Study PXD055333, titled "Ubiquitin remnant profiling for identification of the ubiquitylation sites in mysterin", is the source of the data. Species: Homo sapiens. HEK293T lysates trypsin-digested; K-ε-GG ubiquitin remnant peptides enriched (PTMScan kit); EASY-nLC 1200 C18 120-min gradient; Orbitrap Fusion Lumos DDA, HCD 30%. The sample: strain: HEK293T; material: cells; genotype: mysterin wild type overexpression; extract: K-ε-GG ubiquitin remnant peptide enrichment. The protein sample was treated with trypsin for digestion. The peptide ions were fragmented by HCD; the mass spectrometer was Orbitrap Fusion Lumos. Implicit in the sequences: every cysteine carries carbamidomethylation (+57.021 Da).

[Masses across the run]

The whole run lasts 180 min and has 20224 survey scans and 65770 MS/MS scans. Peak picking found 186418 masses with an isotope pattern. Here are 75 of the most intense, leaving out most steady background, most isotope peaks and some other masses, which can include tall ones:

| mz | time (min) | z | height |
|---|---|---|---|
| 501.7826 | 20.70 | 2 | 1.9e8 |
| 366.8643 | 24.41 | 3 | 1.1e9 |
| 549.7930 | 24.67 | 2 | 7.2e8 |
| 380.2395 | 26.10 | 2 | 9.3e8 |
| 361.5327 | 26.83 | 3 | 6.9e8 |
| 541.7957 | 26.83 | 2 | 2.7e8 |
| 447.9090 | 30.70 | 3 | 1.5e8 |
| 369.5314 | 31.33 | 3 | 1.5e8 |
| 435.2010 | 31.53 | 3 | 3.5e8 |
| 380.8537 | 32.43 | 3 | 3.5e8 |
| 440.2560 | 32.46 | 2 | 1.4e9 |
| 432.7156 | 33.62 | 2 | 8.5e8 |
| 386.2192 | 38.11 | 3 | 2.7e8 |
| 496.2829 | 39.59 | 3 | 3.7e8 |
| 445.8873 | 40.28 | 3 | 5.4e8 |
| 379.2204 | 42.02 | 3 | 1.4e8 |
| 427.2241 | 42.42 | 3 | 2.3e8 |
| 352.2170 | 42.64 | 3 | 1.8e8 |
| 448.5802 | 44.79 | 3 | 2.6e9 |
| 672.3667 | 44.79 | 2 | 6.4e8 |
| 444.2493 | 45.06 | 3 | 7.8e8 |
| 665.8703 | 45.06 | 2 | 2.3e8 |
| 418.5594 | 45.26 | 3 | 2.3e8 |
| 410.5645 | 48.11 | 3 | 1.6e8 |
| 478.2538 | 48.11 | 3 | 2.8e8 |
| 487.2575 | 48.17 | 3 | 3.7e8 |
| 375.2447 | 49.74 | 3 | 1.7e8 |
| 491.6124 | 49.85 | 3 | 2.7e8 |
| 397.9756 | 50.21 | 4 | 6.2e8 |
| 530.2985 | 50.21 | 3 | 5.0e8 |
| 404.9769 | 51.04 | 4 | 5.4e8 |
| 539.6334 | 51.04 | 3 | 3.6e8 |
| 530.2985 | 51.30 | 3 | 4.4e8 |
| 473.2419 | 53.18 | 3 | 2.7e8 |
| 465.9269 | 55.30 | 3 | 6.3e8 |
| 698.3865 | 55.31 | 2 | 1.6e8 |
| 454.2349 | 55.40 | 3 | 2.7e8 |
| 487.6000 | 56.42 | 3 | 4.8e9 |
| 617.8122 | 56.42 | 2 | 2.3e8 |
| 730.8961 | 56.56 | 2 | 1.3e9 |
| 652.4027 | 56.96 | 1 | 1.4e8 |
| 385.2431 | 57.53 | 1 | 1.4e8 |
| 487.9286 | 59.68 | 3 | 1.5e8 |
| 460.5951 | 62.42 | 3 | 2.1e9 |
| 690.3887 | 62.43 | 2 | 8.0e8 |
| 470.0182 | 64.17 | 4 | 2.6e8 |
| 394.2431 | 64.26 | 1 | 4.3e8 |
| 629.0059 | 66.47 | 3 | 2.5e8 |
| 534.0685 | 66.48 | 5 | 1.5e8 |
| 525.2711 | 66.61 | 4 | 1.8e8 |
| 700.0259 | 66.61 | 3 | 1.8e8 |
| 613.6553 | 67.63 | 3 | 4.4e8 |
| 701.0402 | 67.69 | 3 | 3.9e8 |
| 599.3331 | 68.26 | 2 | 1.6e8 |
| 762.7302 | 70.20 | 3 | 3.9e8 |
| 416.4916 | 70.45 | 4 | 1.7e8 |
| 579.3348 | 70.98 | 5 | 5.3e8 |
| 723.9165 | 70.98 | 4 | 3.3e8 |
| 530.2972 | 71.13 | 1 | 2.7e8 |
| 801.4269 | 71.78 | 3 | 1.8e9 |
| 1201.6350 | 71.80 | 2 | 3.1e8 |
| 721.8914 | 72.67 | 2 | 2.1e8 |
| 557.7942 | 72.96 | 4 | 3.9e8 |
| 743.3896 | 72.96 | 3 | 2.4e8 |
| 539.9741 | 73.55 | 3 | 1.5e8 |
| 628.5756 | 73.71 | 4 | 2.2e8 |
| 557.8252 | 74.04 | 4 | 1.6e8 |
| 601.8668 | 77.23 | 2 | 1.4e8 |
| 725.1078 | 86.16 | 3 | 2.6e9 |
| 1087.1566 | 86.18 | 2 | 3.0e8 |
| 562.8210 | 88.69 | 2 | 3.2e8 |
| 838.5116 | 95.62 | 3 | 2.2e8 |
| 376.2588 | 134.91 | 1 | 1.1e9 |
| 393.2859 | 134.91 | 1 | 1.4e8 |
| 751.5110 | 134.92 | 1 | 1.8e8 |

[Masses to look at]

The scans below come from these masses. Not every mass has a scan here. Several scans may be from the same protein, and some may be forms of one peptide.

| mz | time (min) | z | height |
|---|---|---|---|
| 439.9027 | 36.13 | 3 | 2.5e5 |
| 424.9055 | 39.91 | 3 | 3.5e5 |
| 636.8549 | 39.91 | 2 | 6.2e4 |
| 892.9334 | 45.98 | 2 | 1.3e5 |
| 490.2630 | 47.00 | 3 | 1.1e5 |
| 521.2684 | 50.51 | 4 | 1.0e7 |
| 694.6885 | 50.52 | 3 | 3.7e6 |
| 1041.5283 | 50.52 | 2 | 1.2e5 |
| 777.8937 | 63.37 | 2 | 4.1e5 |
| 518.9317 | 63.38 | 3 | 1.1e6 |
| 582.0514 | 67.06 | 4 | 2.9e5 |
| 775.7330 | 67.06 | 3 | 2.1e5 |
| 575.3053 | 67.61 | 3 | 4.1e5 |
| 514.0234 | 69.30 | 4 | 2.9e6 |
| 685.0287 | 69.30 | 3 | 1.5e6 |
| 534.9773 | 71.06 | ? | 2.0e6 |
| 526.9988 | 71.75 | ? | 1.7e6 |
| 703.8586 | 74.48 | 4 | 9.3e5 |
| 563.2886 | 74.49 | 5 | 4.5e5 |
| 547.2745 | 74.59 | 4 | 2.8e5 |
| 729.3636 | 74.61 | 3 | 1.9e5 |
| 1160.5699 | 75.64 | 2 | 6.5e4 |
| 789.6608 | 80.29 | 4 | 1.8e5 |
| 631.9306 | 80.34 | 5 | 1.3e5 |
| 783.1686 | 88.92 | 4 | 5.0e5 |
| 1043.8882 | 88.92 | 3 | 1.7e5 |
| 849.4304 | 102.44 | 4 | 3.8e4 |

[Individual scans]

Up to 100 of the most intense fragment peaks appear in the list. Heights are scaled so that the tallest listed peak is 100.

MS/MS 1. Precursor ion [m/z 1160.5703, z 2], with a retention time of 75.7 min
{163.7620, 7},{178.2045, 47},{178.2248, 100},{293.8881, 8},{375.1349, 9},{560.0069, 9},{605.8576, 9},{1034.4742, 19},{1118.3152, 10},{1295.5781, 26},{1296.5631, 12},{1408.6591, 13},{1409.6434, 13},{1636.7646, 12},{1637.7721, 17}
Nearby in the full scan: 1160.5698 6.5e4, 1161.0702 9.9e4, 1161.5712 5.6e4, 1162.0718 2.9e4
Matched peaks: 1034.4742 y9 | 1295.5781 y11 +NF | 1408.6591 y12 +I | 1636.7646 y14 +DI | 1637.7721 y14 M+1
Peptide: EK[GG]VNVDIINFGEEEVNTEK - low, 60%

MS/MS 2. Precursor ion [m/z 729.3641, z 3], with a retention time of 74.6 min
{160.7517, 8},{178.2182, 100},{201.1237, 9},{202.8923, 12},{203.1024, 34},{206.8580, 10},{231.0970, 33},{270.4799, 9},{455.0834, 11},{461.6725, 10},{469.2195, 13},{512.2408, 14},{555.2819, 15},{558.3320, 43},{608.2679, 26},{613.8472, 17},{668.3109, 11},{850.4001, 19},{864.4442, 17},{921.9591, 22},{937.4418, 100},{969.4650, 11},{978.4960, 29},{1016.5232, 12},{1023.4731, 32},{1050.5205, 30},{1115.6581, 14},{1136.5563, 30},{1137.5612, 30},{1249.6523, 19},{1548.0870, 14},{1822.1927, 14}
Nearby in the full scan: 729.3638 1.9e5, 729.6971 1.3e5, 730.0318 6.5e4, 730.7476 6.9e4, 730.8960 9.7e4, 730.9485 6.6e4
Matched peaks: 608.2679 y5 | 850.4001 y6 +K[GG] | 937.4418 y7 +S | 469.2195 y7++ | 1050.5205 y8 +L | 864.4442 y14++ | 921.9591 y15++ +D | 978.4960 y16++ +L | 231.0970 b2 +TE | 1023.4731 b9 | 512.2408 b9++ | 1136.5563 b10 +L | 1249.6523 b11 +L | 203.1024 a2 | 201.1237 internal-LS | 1137.5612 b10 M+1
Peptide: TELDAHLENLLSK[GG]AECTK - high, 90%

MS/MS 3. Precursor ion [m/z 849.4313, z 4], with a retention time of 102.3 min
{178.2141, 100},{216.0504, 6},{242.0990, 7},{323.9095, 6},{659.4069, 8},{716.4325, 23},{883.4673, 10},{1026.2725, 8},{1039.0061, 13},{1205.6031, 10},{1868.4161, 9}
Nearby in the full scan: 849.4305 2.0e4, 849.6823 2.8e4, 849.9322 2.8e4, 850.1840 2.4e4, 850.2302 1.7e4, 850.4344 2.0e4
Matched peaks: 659.4069 y6 | 716.4325 y7 +G | 1205.6031 y11 | 1039.0061 b16++
Peptide: K[GG]PDQPYEWLSYKQVAELSECIGSALIQK - very low, 35% or KPDQPYEWLSYK[GG]QVAELSECIGSALIQK - very low, 20%
Same sequence; the site is what is uncertain.

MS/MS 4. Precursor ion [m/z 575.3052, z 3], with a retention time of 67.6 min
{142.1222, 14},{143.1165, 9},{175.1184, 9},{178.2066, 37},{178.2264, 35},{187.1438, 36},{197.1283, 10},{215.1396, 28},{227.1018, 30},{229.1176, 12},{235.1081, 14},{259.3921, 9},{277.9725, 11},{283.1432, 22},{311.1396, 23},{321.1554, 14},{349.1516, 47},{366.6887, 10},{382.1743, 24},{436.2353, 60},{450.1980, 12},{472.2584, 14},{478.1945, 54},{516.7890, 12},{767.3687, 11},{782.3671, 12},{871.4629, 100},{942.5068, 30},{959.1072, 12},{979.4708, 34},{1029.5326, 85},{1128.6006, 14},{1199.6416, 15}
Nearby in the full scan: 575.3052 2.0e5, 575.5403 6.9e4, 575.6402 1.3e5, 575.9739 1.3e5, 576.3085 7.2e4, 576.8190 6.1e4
Matched peaks: 175.1184 y1 +R | 871.4629 y6 | 436.2353 y6++ | 942.5068 y7 +A | 1029.5326 y8 +S | 1128.6006 y9 +V | 1199.6416 y10 +A | 215.1396 b2 +LT | 197.1283 b2-H2O | 187.1438 a2 | 227.1018 internal-PE | 229.1176 internal-LD | 235.1081 internal-YA | 283.1432 internal-FY-CO | 311.1396 internal-FY | 382.1743 internal-FYA
Peptide: LTFYAVSAPEK[GG]LDR - very high, 99%

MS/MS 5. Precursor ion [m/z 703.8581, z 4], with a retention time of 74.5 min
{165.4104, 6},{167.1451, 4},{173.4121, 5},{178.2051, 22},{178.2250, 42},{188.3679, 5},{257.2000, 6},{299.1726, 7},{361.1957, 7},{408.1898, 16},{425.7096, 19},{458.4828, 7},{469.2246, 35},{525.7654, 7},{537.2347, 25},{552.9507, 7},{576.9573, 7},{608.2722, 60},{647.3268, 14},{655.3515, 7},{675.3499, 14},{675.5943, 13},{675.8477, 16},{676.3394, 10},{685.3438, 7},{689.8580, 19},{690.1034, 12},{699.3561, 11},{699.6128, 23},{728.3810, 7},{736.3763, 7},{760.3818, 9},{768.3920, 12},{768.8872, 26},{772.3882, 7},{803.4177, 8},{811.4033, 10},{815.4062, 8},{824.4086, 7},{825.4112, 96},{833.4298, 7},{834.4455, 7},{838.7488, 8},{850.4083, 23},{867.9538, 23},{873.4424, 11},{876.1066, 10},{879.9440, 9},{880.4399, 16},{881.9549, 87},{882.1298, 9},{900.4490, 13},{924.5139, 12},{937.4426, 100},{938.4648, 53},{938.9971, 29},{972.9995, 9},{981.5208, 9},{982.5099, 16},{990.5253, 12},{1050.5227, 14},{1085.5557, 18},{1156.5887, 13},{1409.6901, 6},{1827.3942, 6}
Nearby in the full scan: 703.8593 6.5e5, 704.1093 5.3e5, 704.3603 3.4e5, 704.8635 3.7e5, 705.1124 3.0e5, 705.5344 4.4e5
Relative to scan 2, this peptide measures about 626.33 Da heavier. Recurring here: scan 2's y5, y6, y7, y7++ and y8. Shifted by that mass, divided by the ion's charge: that scan's b9++ to 825.4112 (b15++ here).
Matched peaks: 408.1898 y3 +CTK | 537.2347 y4 +E | 608.2722 y5 +A | 850.4083 y6 +K[GG] | 425.7096 y6++ | 937.4426 y7 +S | 469.2246 y7++ | 1050.5227 y8 +L | 525.7654 y8++ | 760.3818 y12++ | 552.9507 y13+++ +H | 838.7488 y21+++ | 900.4490 y23+++ +GQ | 299.1726 b3 +LGQ | 1085.5557 b10 | 1156.5887 b11 +A | 647.3268 b12++ +H | 768.3920 b14++ +LE | 825.4112 b15++ +N | 881.9549 b16++ +L | 873.4424 b16-NH3++ | 972.9995 b18-H2O++ | 699.3561 p-H2O++++ | 699.6128 p-NH3++++
Peptide: LGQAEKTELDAHLENLLSK[GG]AECTK - very high, 99%

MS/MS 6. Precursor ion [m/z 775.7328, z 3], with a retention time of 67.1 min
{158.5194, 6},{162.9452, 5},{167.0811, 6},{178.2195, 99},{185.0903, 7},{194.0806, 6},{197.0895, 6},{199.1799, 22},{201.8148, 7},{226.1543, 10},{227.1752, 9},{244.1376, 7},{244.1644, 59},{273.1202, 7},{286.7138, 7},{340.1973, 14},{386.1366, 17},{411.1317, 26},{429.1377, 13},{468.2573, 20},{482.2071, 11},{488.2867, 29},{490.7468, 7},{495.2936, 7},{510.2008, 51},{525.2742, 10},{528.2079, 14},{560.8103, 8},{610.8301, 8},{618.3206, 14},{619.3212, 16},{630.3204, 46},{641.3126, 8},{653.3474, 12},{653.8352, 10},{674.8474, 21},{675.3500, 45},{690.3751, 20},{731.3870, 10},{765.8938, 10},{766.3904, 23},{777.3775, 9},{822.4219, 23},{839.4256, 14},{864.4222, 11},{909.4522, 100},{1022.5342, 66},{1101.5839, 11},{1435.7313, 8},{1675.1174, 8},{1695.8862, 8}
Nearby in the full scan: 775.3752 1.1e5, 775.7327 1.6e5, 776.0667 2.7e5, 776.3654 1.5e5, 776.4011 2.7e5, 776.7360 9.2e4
Matched peaks: 630.3204 y5 | 864.4222 y7 +SF | 227.1752 b2 +II | 674.8474 b12++ | 731.3870 b13++ +I | 1695.8862 b15 +SF | 273.1202 y3-H2O | 765.8938 b14-H2O++ | 766.3904 b14-NH3++ | 839.4256 b15-H2O++ | 199.1799 a2 | 468.2573 internal-PK[GG]Q | 525.2742 internal-PK[GG]QG
Peptide: IIDKNGIHDLDNISFPK[GG]QGS - high, 90%

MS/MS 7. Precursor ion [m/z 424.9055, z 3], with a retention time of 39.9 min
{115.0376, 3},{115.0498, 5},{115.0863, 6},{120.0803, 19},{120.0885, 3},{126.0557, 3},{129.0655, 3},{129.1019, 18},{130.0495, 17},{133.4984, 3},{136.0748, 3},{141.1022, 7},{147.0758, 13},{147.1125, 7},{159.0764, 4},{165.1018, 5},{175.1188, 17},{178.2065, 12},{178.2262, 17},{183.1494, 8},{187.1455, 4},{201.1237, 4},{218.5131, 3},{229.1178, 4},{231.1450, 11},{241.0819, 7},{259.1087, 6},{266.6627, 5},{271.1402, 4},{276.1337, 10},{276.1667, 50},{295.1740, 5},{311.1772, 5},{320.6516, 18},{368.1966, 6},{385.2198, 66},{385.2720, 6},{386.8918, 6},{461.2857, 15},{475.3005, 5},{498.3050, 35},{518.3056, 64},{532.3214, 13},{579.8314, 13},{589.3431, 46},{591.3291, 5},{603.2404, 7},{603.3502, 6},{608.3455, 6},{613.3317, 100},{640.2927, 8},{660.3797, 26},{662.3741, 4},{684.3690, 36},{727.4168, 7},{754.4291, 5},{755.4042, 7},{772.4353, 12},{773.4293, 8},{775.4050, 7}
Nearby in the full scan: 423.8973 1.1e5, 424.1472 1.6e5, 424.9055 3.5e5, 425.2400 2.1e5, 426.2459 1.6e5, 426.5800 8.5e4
Matched peaks: 175.1188 y1 +R | 276.1667 y2 +T | 518.3056 y3 +K[GG] | 589.3431 y4 +A | 295.1740 y4++ | 660.3797 y5 +A | 775.4050 y6 +D | 385.2198 b3 +RLD | 498.3050 b4 +L | 613.3317 b5 +D | 684.3690 b6 +A | 755.4042 b7 +A | 368.1966 b3-NH3 | 201.1237 internal-LD-CO | 229.1178 internal-LD
Peptide: RLDLDAAK[GG]TR - very high, 99%

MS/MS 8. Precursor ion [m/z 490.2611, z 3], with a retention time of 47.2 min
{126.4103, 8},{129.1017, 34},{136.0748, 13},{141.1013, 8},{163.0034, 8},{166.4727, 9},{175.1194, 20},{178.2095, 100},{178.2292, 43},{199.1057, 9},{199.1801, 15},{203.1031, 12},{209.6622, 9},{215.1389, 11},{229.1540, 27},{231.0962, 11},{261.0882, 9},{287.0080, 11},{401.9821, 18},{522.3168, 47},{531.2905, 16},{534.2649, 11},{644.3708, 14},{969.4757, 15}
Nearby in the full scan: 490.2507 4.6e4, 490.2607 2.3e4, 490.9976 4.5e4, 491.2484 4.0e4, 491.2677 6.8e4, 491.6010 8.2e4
Matched peaks: none
Peptide: not identified

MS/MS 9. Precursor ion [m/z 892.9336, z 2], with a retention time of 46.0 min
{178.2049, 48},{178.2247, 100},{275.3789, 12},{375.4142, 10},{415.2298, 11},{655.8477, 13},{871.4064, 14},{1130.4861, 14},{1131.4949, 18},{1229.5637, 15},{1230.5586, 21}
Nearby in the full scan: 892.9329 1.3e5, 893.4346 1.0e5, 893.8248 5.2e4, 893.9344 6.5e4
Matched peaks: 871.4064 y6 | 1130.4861 y8 +QM | 1229.5637 y9 +V | 1131.4949 y8 M+1 | 1230.5586 y9 M+1
Peptide: VAASNIVQMK[GG]DDHDK - low, 55% or VAASNIVQMKDDHDK[GG] - very low, 5%
Same sequence; the site is what is uncertain.

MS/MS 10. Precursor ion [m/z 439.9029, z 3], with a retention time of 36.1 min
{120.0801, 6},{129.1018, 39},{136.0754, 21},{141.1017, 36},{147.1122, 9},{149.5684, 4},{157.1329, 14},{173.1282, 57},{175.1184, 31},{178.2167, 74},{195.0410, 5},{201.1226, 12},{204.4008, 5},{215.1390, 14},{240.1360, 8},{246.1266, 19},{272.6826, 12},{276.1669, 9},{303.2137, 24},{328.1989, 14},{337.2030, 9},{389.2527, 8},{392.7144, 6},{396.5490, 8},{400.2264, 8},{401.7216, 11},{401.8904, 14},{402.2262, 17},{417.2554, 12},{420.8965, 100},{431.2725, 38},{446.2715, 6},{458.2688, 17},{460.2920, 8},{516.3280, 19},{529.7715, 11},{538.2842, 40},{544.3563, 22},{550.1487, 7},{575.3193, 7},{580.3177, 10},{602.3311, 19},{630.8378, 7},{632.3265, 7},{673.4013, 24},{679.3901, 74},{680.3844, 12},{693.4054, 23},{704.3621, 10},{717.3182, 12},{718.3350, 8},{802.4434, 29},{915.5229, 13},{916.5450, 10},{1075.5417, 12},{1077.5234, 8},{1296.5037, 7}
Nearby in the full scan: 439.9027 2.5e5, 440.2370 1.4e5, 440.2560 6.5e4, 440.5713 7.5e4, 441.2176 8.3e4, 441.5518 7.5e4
Matched peaks: 175.1184 y1 +R | 303.2137 y2 +K | 431.2725 y3 +Q | 544.3563 y4 +L | 272.6826 y4++ | 673.4013 y5 +E | 337.2030 y5++ | 802.4434 y6 +E | 401.7216 y6++ | 915.5229 y7 +L | 458.2688 y7++ | 1075.5417 y8 +C | 538.2842 y8++ | 328.1989 y5-H2O++ | 392.7144 y6-H2O++ | 529.7715 y8-NH3++
Peptide: K[GG]CLEELQKR - very high, 99%

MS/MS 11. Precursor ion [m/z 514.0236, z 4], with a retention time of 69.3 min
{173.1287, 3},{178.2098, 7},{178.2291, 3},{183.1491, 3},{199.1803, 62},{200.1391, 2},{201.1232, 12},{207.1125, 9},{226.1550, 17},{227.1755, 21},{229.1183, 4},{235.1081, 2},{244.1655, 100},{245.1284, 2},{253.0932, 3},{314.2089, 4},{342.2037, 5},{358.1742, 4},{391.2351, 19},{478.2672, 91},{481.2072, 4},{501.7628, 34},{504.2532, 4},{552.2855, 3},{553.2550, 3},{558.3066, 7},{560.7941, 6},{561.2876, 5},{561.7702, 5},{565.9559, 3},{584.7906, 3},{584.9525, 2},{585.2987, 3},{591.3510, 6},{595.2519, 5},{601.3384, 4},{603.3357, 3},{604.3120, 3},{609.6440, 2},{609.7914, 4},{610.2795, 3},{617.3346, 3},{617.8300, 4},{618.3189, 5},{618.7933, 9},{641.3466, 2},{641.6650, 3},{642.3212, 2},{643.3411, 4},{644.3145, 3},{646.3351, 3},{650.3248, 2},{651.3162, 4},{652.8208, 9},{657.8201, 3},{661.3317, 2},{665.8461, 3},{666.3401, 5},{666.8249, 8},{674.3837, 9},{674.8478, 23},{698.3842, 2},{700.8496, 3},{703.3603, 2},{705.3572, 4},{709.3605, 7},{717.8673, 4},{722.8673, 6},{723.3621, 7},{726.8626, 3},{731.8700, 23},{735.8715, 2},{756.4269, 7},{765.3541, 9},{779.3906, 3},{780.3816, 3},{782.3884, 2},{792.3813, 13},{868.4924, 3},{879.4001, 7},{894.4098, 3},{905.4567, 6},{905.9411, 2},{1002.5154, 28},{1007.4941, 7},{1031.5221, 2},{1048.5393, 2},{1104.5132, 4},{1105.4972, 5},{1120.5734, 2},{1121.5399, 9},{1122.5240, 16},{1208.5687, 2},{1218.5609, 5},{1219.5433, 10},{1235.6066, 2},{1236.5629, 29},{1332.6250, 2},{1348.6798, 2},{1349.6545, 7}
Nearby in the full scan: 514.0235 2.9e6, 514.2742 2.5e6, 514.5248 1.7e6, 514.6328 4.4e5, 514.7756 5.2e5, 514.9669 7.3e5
Matched peaks: 244.1655 y2 +PK | 391.2351 y3 +F | 478.2672 y4 +S | 591.3510 y5 +I | 1048.5393 y9 | 609.6440 y15+++ | 227.1755 b2 +II | 342.2037 b3 +D | 698.3842 b5 +K[GG]N | 868.4924 b7 +GI | 1120.5734 b9 +HD | 560.7941 b9++ | 617.3346 b10++ +L | 1348.6798 b11 +D | 674.8478 b11++ | 731.8700 b12++ +N | 905.4567 b15++ +ISF | 226.1550 y2-H2O | 584.7906 y10-NH3++ | 726.8626 y13-NH3++ | 552.2855 b9-NH3++ | 665.8461 b11-H2O++ | 666.3401 b11-NH3++ | 722.8673 b12-H2O++ | 723.3621 b12-NH3++ | 199.1803 a2 | 314.2089 a3 | 173.1287 internal-IS-CO | 201.1232 internal-IS | 207.1125 internal-SF-CO | 229.1183 internal-ID | 235.1081 internal-SF | 245.1284 internal-FP | 253.0932 internal-HD | 358.1742 internal-DK[GG] | 481.2072 internal-HDLD | 585.2987 internal-IDK[GG]N
Peptide: IIDK[GG]NGIHDLDNISFPK - very high, 99%

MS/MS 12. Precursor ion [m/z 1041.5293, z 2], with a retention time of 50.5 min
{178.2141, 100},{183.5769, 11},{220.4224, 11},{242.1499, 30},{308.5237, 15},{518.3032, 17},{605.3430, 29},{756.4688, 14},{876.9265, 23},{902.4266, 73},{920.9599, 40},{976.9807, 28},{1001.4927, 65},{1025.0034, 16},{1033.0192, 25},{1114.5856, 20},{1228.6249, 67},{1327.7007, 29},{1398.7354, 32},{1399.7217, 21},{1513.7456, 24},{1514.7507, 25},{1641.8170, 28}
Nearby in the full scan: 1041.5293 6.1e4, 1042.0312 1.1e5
Matched peaks: 518.3032 y3 +K[GG]TR | 605.3430 y4 +S | 902.4266 y6 +CH | 1001.4927 y7 +V | 1114.5856 y8 +I | 1228.6249 y9 +N | 1327.7007 y10 +V | 1398.7354 y11 +A | 1513.7456 y12 +D | 1641.8170 y13 +Q | 920.9599 y15++ +AQ | 242.1499 b2 +LQ | 876.9265 y14-NH3++ | 1033.0192 p-NH3++ | 1514.7507 y12 M+1
Peptide: LQAQQDAVNIVCHSK[GG]TR - very high, 99%

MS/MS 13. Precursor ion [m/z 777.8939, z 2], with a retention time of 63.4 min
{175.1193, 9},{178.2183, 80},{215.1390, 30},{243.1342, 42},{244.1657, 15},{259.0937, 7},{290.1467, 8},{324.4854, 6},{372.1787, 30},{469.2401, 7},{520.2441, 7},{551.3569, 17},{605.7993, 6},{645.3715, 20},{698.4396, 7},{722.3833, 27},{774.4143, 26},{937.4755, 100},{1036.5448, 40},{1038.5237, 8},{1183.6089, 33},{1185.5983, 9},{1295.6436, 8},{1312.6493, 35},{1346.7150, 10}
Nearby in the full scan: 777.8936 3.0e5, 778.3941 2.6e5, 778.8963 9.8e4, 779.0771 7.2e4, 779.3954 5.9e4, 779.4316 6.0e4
Matched peaks: 175.1193 y1 +R | 290.1467 y2 +D | 645.3715 y4 +K[GG]L | 774.4143 y5 +E | 937.4755 y6 +Y | 469.2401 y6++ | 1036.5448 y7 +V | 1183.6089 y8 +F | 1312.6493 y9 +E | 243.1342 b2 +IE | 372.1787 b3 +E | 1295.6436 y9-NH3 | 215.1390 a2 | 259.0937 internal-EE
Peptide: IEEFVYEK[GG]LDR - very high, 99%

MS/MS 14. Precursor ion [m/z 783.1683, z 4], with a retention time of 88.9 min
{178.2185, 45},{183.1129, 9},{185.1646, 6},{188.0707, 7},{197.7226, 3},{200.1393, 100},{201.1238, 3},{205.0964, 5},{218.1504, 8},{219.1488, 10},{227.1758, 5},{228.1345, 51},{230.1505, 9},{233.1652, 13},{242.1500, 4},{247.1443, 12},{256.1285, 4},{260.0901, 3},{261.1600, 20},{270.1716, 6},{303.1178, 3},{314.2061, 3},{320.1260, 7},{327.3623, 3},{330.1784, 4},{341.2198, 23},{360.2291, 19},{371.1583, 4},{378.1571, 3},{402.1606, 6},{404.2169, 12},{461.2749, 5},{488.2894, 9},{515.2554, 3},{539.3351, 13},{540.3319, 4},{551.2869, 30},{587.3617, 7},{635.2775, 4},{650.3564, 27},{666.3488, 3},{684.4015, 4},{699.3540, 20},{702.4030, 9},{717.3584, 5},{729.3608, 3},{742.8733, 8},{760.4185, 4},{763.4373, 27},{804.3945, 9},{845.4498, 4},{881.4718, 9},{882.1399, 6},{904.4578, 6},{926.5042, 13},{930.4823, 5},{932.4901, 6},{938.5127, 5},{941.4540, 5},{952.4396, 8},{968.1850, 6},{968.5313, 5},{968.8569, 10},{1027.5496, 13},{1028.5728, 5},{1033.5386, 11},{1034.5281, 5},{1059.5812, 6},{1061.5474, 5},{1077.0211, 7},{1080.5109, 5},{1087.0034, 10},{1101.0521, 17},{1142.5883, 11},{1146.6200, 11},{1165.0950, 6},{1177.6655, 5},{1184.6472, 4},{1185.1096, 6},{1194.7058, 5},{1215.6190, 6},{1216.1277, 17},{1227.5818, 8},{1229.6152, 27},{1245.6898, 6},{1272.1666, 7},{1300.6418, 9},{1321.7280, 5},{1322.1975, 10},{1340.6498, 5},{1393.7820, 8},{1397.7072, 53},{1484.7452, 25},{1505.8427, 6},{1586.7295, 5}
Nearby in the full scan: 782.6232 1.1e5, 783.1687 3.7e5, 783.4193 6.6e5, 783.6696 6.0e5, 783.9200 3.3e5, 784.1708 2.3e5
Matched peaks: 218.1504 y2 +AK | 404.2169 y4 +GE | 551.2869 y5 +F | 650.3564 y6 +V | 763.4373 y7 +I | 926.5042 y8 +Y | 1027.5496 y9 +T | 1142.5883 y10 +D | 1229.6152 y11 +S | 1300.6418 y12 +A | 1397.7072 y13 +P | 699.3540 y13++ | 1484.7452 y14 +S | 742.8733 y14++ | 1101.0521 y19++ | 1165.0950 y20++ +K | 1215.6190 y21++ +T | 1272.1666 y22++ +I | 881.4718 y23+++ +V | 930.4823 y24+++ +F | 968.1850 y25+++ +L | 228.1345 b2 +NI | 341.2198 b3 +L | 488.2894 b4 +F | 587.3617 b5 +V | 702.4030 b12++ | 201.1238 y2-NH3 | 200.1393 a2 | 205.0964 internal-FG | 219.1488 internal-FV-CO | 227.1758 internal-IL | 230.1505 internal-TK | 233.1652 internal-LF-CO | 247.1443 internal-FV | 256.1285 internal-SPA | 261.1600 internal-LF | 330.1784 internal-K[GG]S | 360.2291 internal-LFV | 371.1583 internal-PASD | 461.2749 internal-FVIT | 717.3584 internal-PDVYK[GG] | 804.3945 internal-PDVYK[GG]S
Peptide: NILFVITKPDVYK[GG]SPASDTYIVFGEAK - high, 95%

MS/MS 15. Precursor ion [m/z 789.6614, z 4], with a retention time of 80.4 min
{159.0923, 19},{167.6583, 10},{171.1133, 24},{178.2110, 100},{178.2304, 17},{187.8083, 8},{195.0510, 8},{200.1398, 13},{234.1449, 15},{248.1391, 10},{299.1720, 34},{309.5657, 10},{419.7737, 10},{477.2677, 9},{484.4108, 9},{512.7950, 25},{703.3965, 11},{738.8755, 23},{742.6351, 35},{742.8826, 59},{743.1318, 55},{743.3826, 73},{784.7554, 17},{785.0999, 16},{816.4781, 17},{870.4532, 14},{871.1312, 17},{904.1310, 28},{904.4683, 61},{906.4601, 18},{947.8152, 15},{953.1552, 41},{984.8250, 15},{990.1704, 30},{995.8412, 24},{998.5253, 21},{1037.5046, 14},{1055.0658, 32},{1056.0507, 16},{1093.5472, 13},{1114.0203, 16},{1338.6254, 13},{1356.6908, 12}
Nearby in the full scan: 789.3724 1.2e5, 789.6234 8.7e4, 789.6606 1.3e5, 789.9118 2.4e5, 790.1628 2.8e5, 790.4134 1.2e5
Matched peaks: 234.1449 y2 +SK | 703.3965 y6 | 816.4781 y7 +L | 477.2677 y8++ +H | 512.7950 y9++ +A | 870.4532 y15++ | 998.5253 y18++ +GQA | 1055.0658 y19++ +L | 904.1310 y23+++ | 953.1552 y24+++ +F | 995.8412 y25+++ +Q | 171.1133 b2 +AV | 299.1720 b3 +Q | 1093.5472 b19-NH3++ | 904.4683 y23+++ M+1
Peptide: AVQFTEEK[GG]LGQAEKTELDAHLENLLSK - high, 90%

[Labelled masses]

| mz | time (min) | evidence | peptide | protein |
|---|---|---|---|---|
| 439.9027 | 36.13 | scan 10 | K[GG]CLEELQKR | PSMB2 |
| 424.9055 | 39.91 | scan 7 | RLDLDAAK[GG]TR | SH3GLB1 |
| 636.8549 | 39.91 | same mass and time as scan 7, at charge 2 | RLDLDAAK[GG]TR | SH3GLB1 |
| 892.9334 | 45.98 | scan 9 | VAASNIVQMK[GG]DDHDK (uncertain) | PSMB2, if the peptide is right |
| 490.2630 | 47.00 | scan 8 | not assigned | - |
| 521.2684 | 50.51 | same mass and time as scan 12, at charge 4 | LQAQQDAVNIVCHSK[GG]TR | PSMD4 |
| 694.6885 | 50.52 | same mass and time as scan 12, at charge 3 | LQAQQDAVNIVCHSK[GG]TR | PSMD4 |
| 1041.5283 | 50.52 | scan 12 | LQAQQDAVNIVCHSK[GG]TR | PSMD4 |
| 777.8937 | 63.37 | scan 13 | IEEFVYEK[GG]LDR | SH3GLB1 |
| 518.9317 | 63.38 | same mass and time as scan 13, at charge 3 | IEEFVYEK[GG]LDR | SH3GLB1 |
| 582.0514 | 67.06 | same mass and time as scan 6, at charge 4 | IIDKNGIHDLDNISFPK[GG]QGS | PSMB2 |
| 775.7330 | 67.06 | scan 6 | IIDKNGIHDLDNISFPK[GG]QGS | PSMB2 |
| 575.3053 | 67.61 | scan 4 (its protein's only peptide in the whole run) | LTFYAVSAPEK[GG]LDR | EFR3A (rests on one peptide) |
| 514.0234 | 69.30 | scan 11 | IIDK[GG]NGIHDLDNISFPK | PSMB2 |
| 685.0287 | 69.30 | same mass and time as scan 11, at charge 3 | IIDK[GG]NGIHDLDNISFPK | PSMB2 |
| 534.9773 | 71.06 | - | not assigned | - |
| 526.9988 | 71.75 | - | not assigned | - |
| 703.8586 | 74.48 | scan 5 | LGQAEKTELDAHLENLLSK[GG]AECTK | SH3GLB1 |
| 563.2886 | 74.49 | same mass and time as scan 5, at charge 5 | LGQAEKTELDAHLENLLSK[GG]AECTK | SH3GLB1 |
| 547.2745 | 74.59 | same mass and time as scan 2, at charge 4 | TELDAHLENLLSK[GG]AECTK | SH3GLB1 |
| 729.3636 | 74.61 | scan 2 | TELDAHLENLLSK[GG]AECTK | SH3GLB1 |
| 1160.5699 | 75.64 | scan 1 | EK[GG]VNVDIINFGEEEVNTEK (uncertain) | PSMD4 (or a close relative), if the peptide is right |
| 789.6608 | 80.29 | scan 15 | AVQFTEEK[GG]LGQAEKTELDAHLENLLSK | SH3GLB1 |
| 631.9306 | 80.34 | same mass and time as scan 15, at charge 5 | AVQFTEEK[GG]LGQAEKTELDAHLENLLSK | SH3GLB1 |
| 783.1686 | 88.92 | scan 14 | NILFVITKPDVYK[GG]SPASDTYIVFGEAK | NACA |
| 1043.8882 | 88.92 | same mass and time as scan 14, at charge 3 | NILFVITKPDVYK[GG]SPASDTYIVFGEAK | NACA |
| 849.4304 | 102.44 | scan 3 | K[GG]PDQPYEWLSYKQVAELSECIGSALIQK (only a guess) | ACSL1, if the peptide is right |

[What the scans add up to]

- Scans 2, 5, 7, 13 and 15: 5 peptides of Endophilin-B1 (SH3GLB1, Q9Y371). These scans cover residues 22-53, 75-85 and 169-178 of its 365 residues.
- Scans 6, 10 and 11: 3 peptides of Proteasome subunit beta type-2 (PSMB2, P49721). These scans cover residues 162-170 and 182-201 of its 201 residues. Scan 9 may belong here too.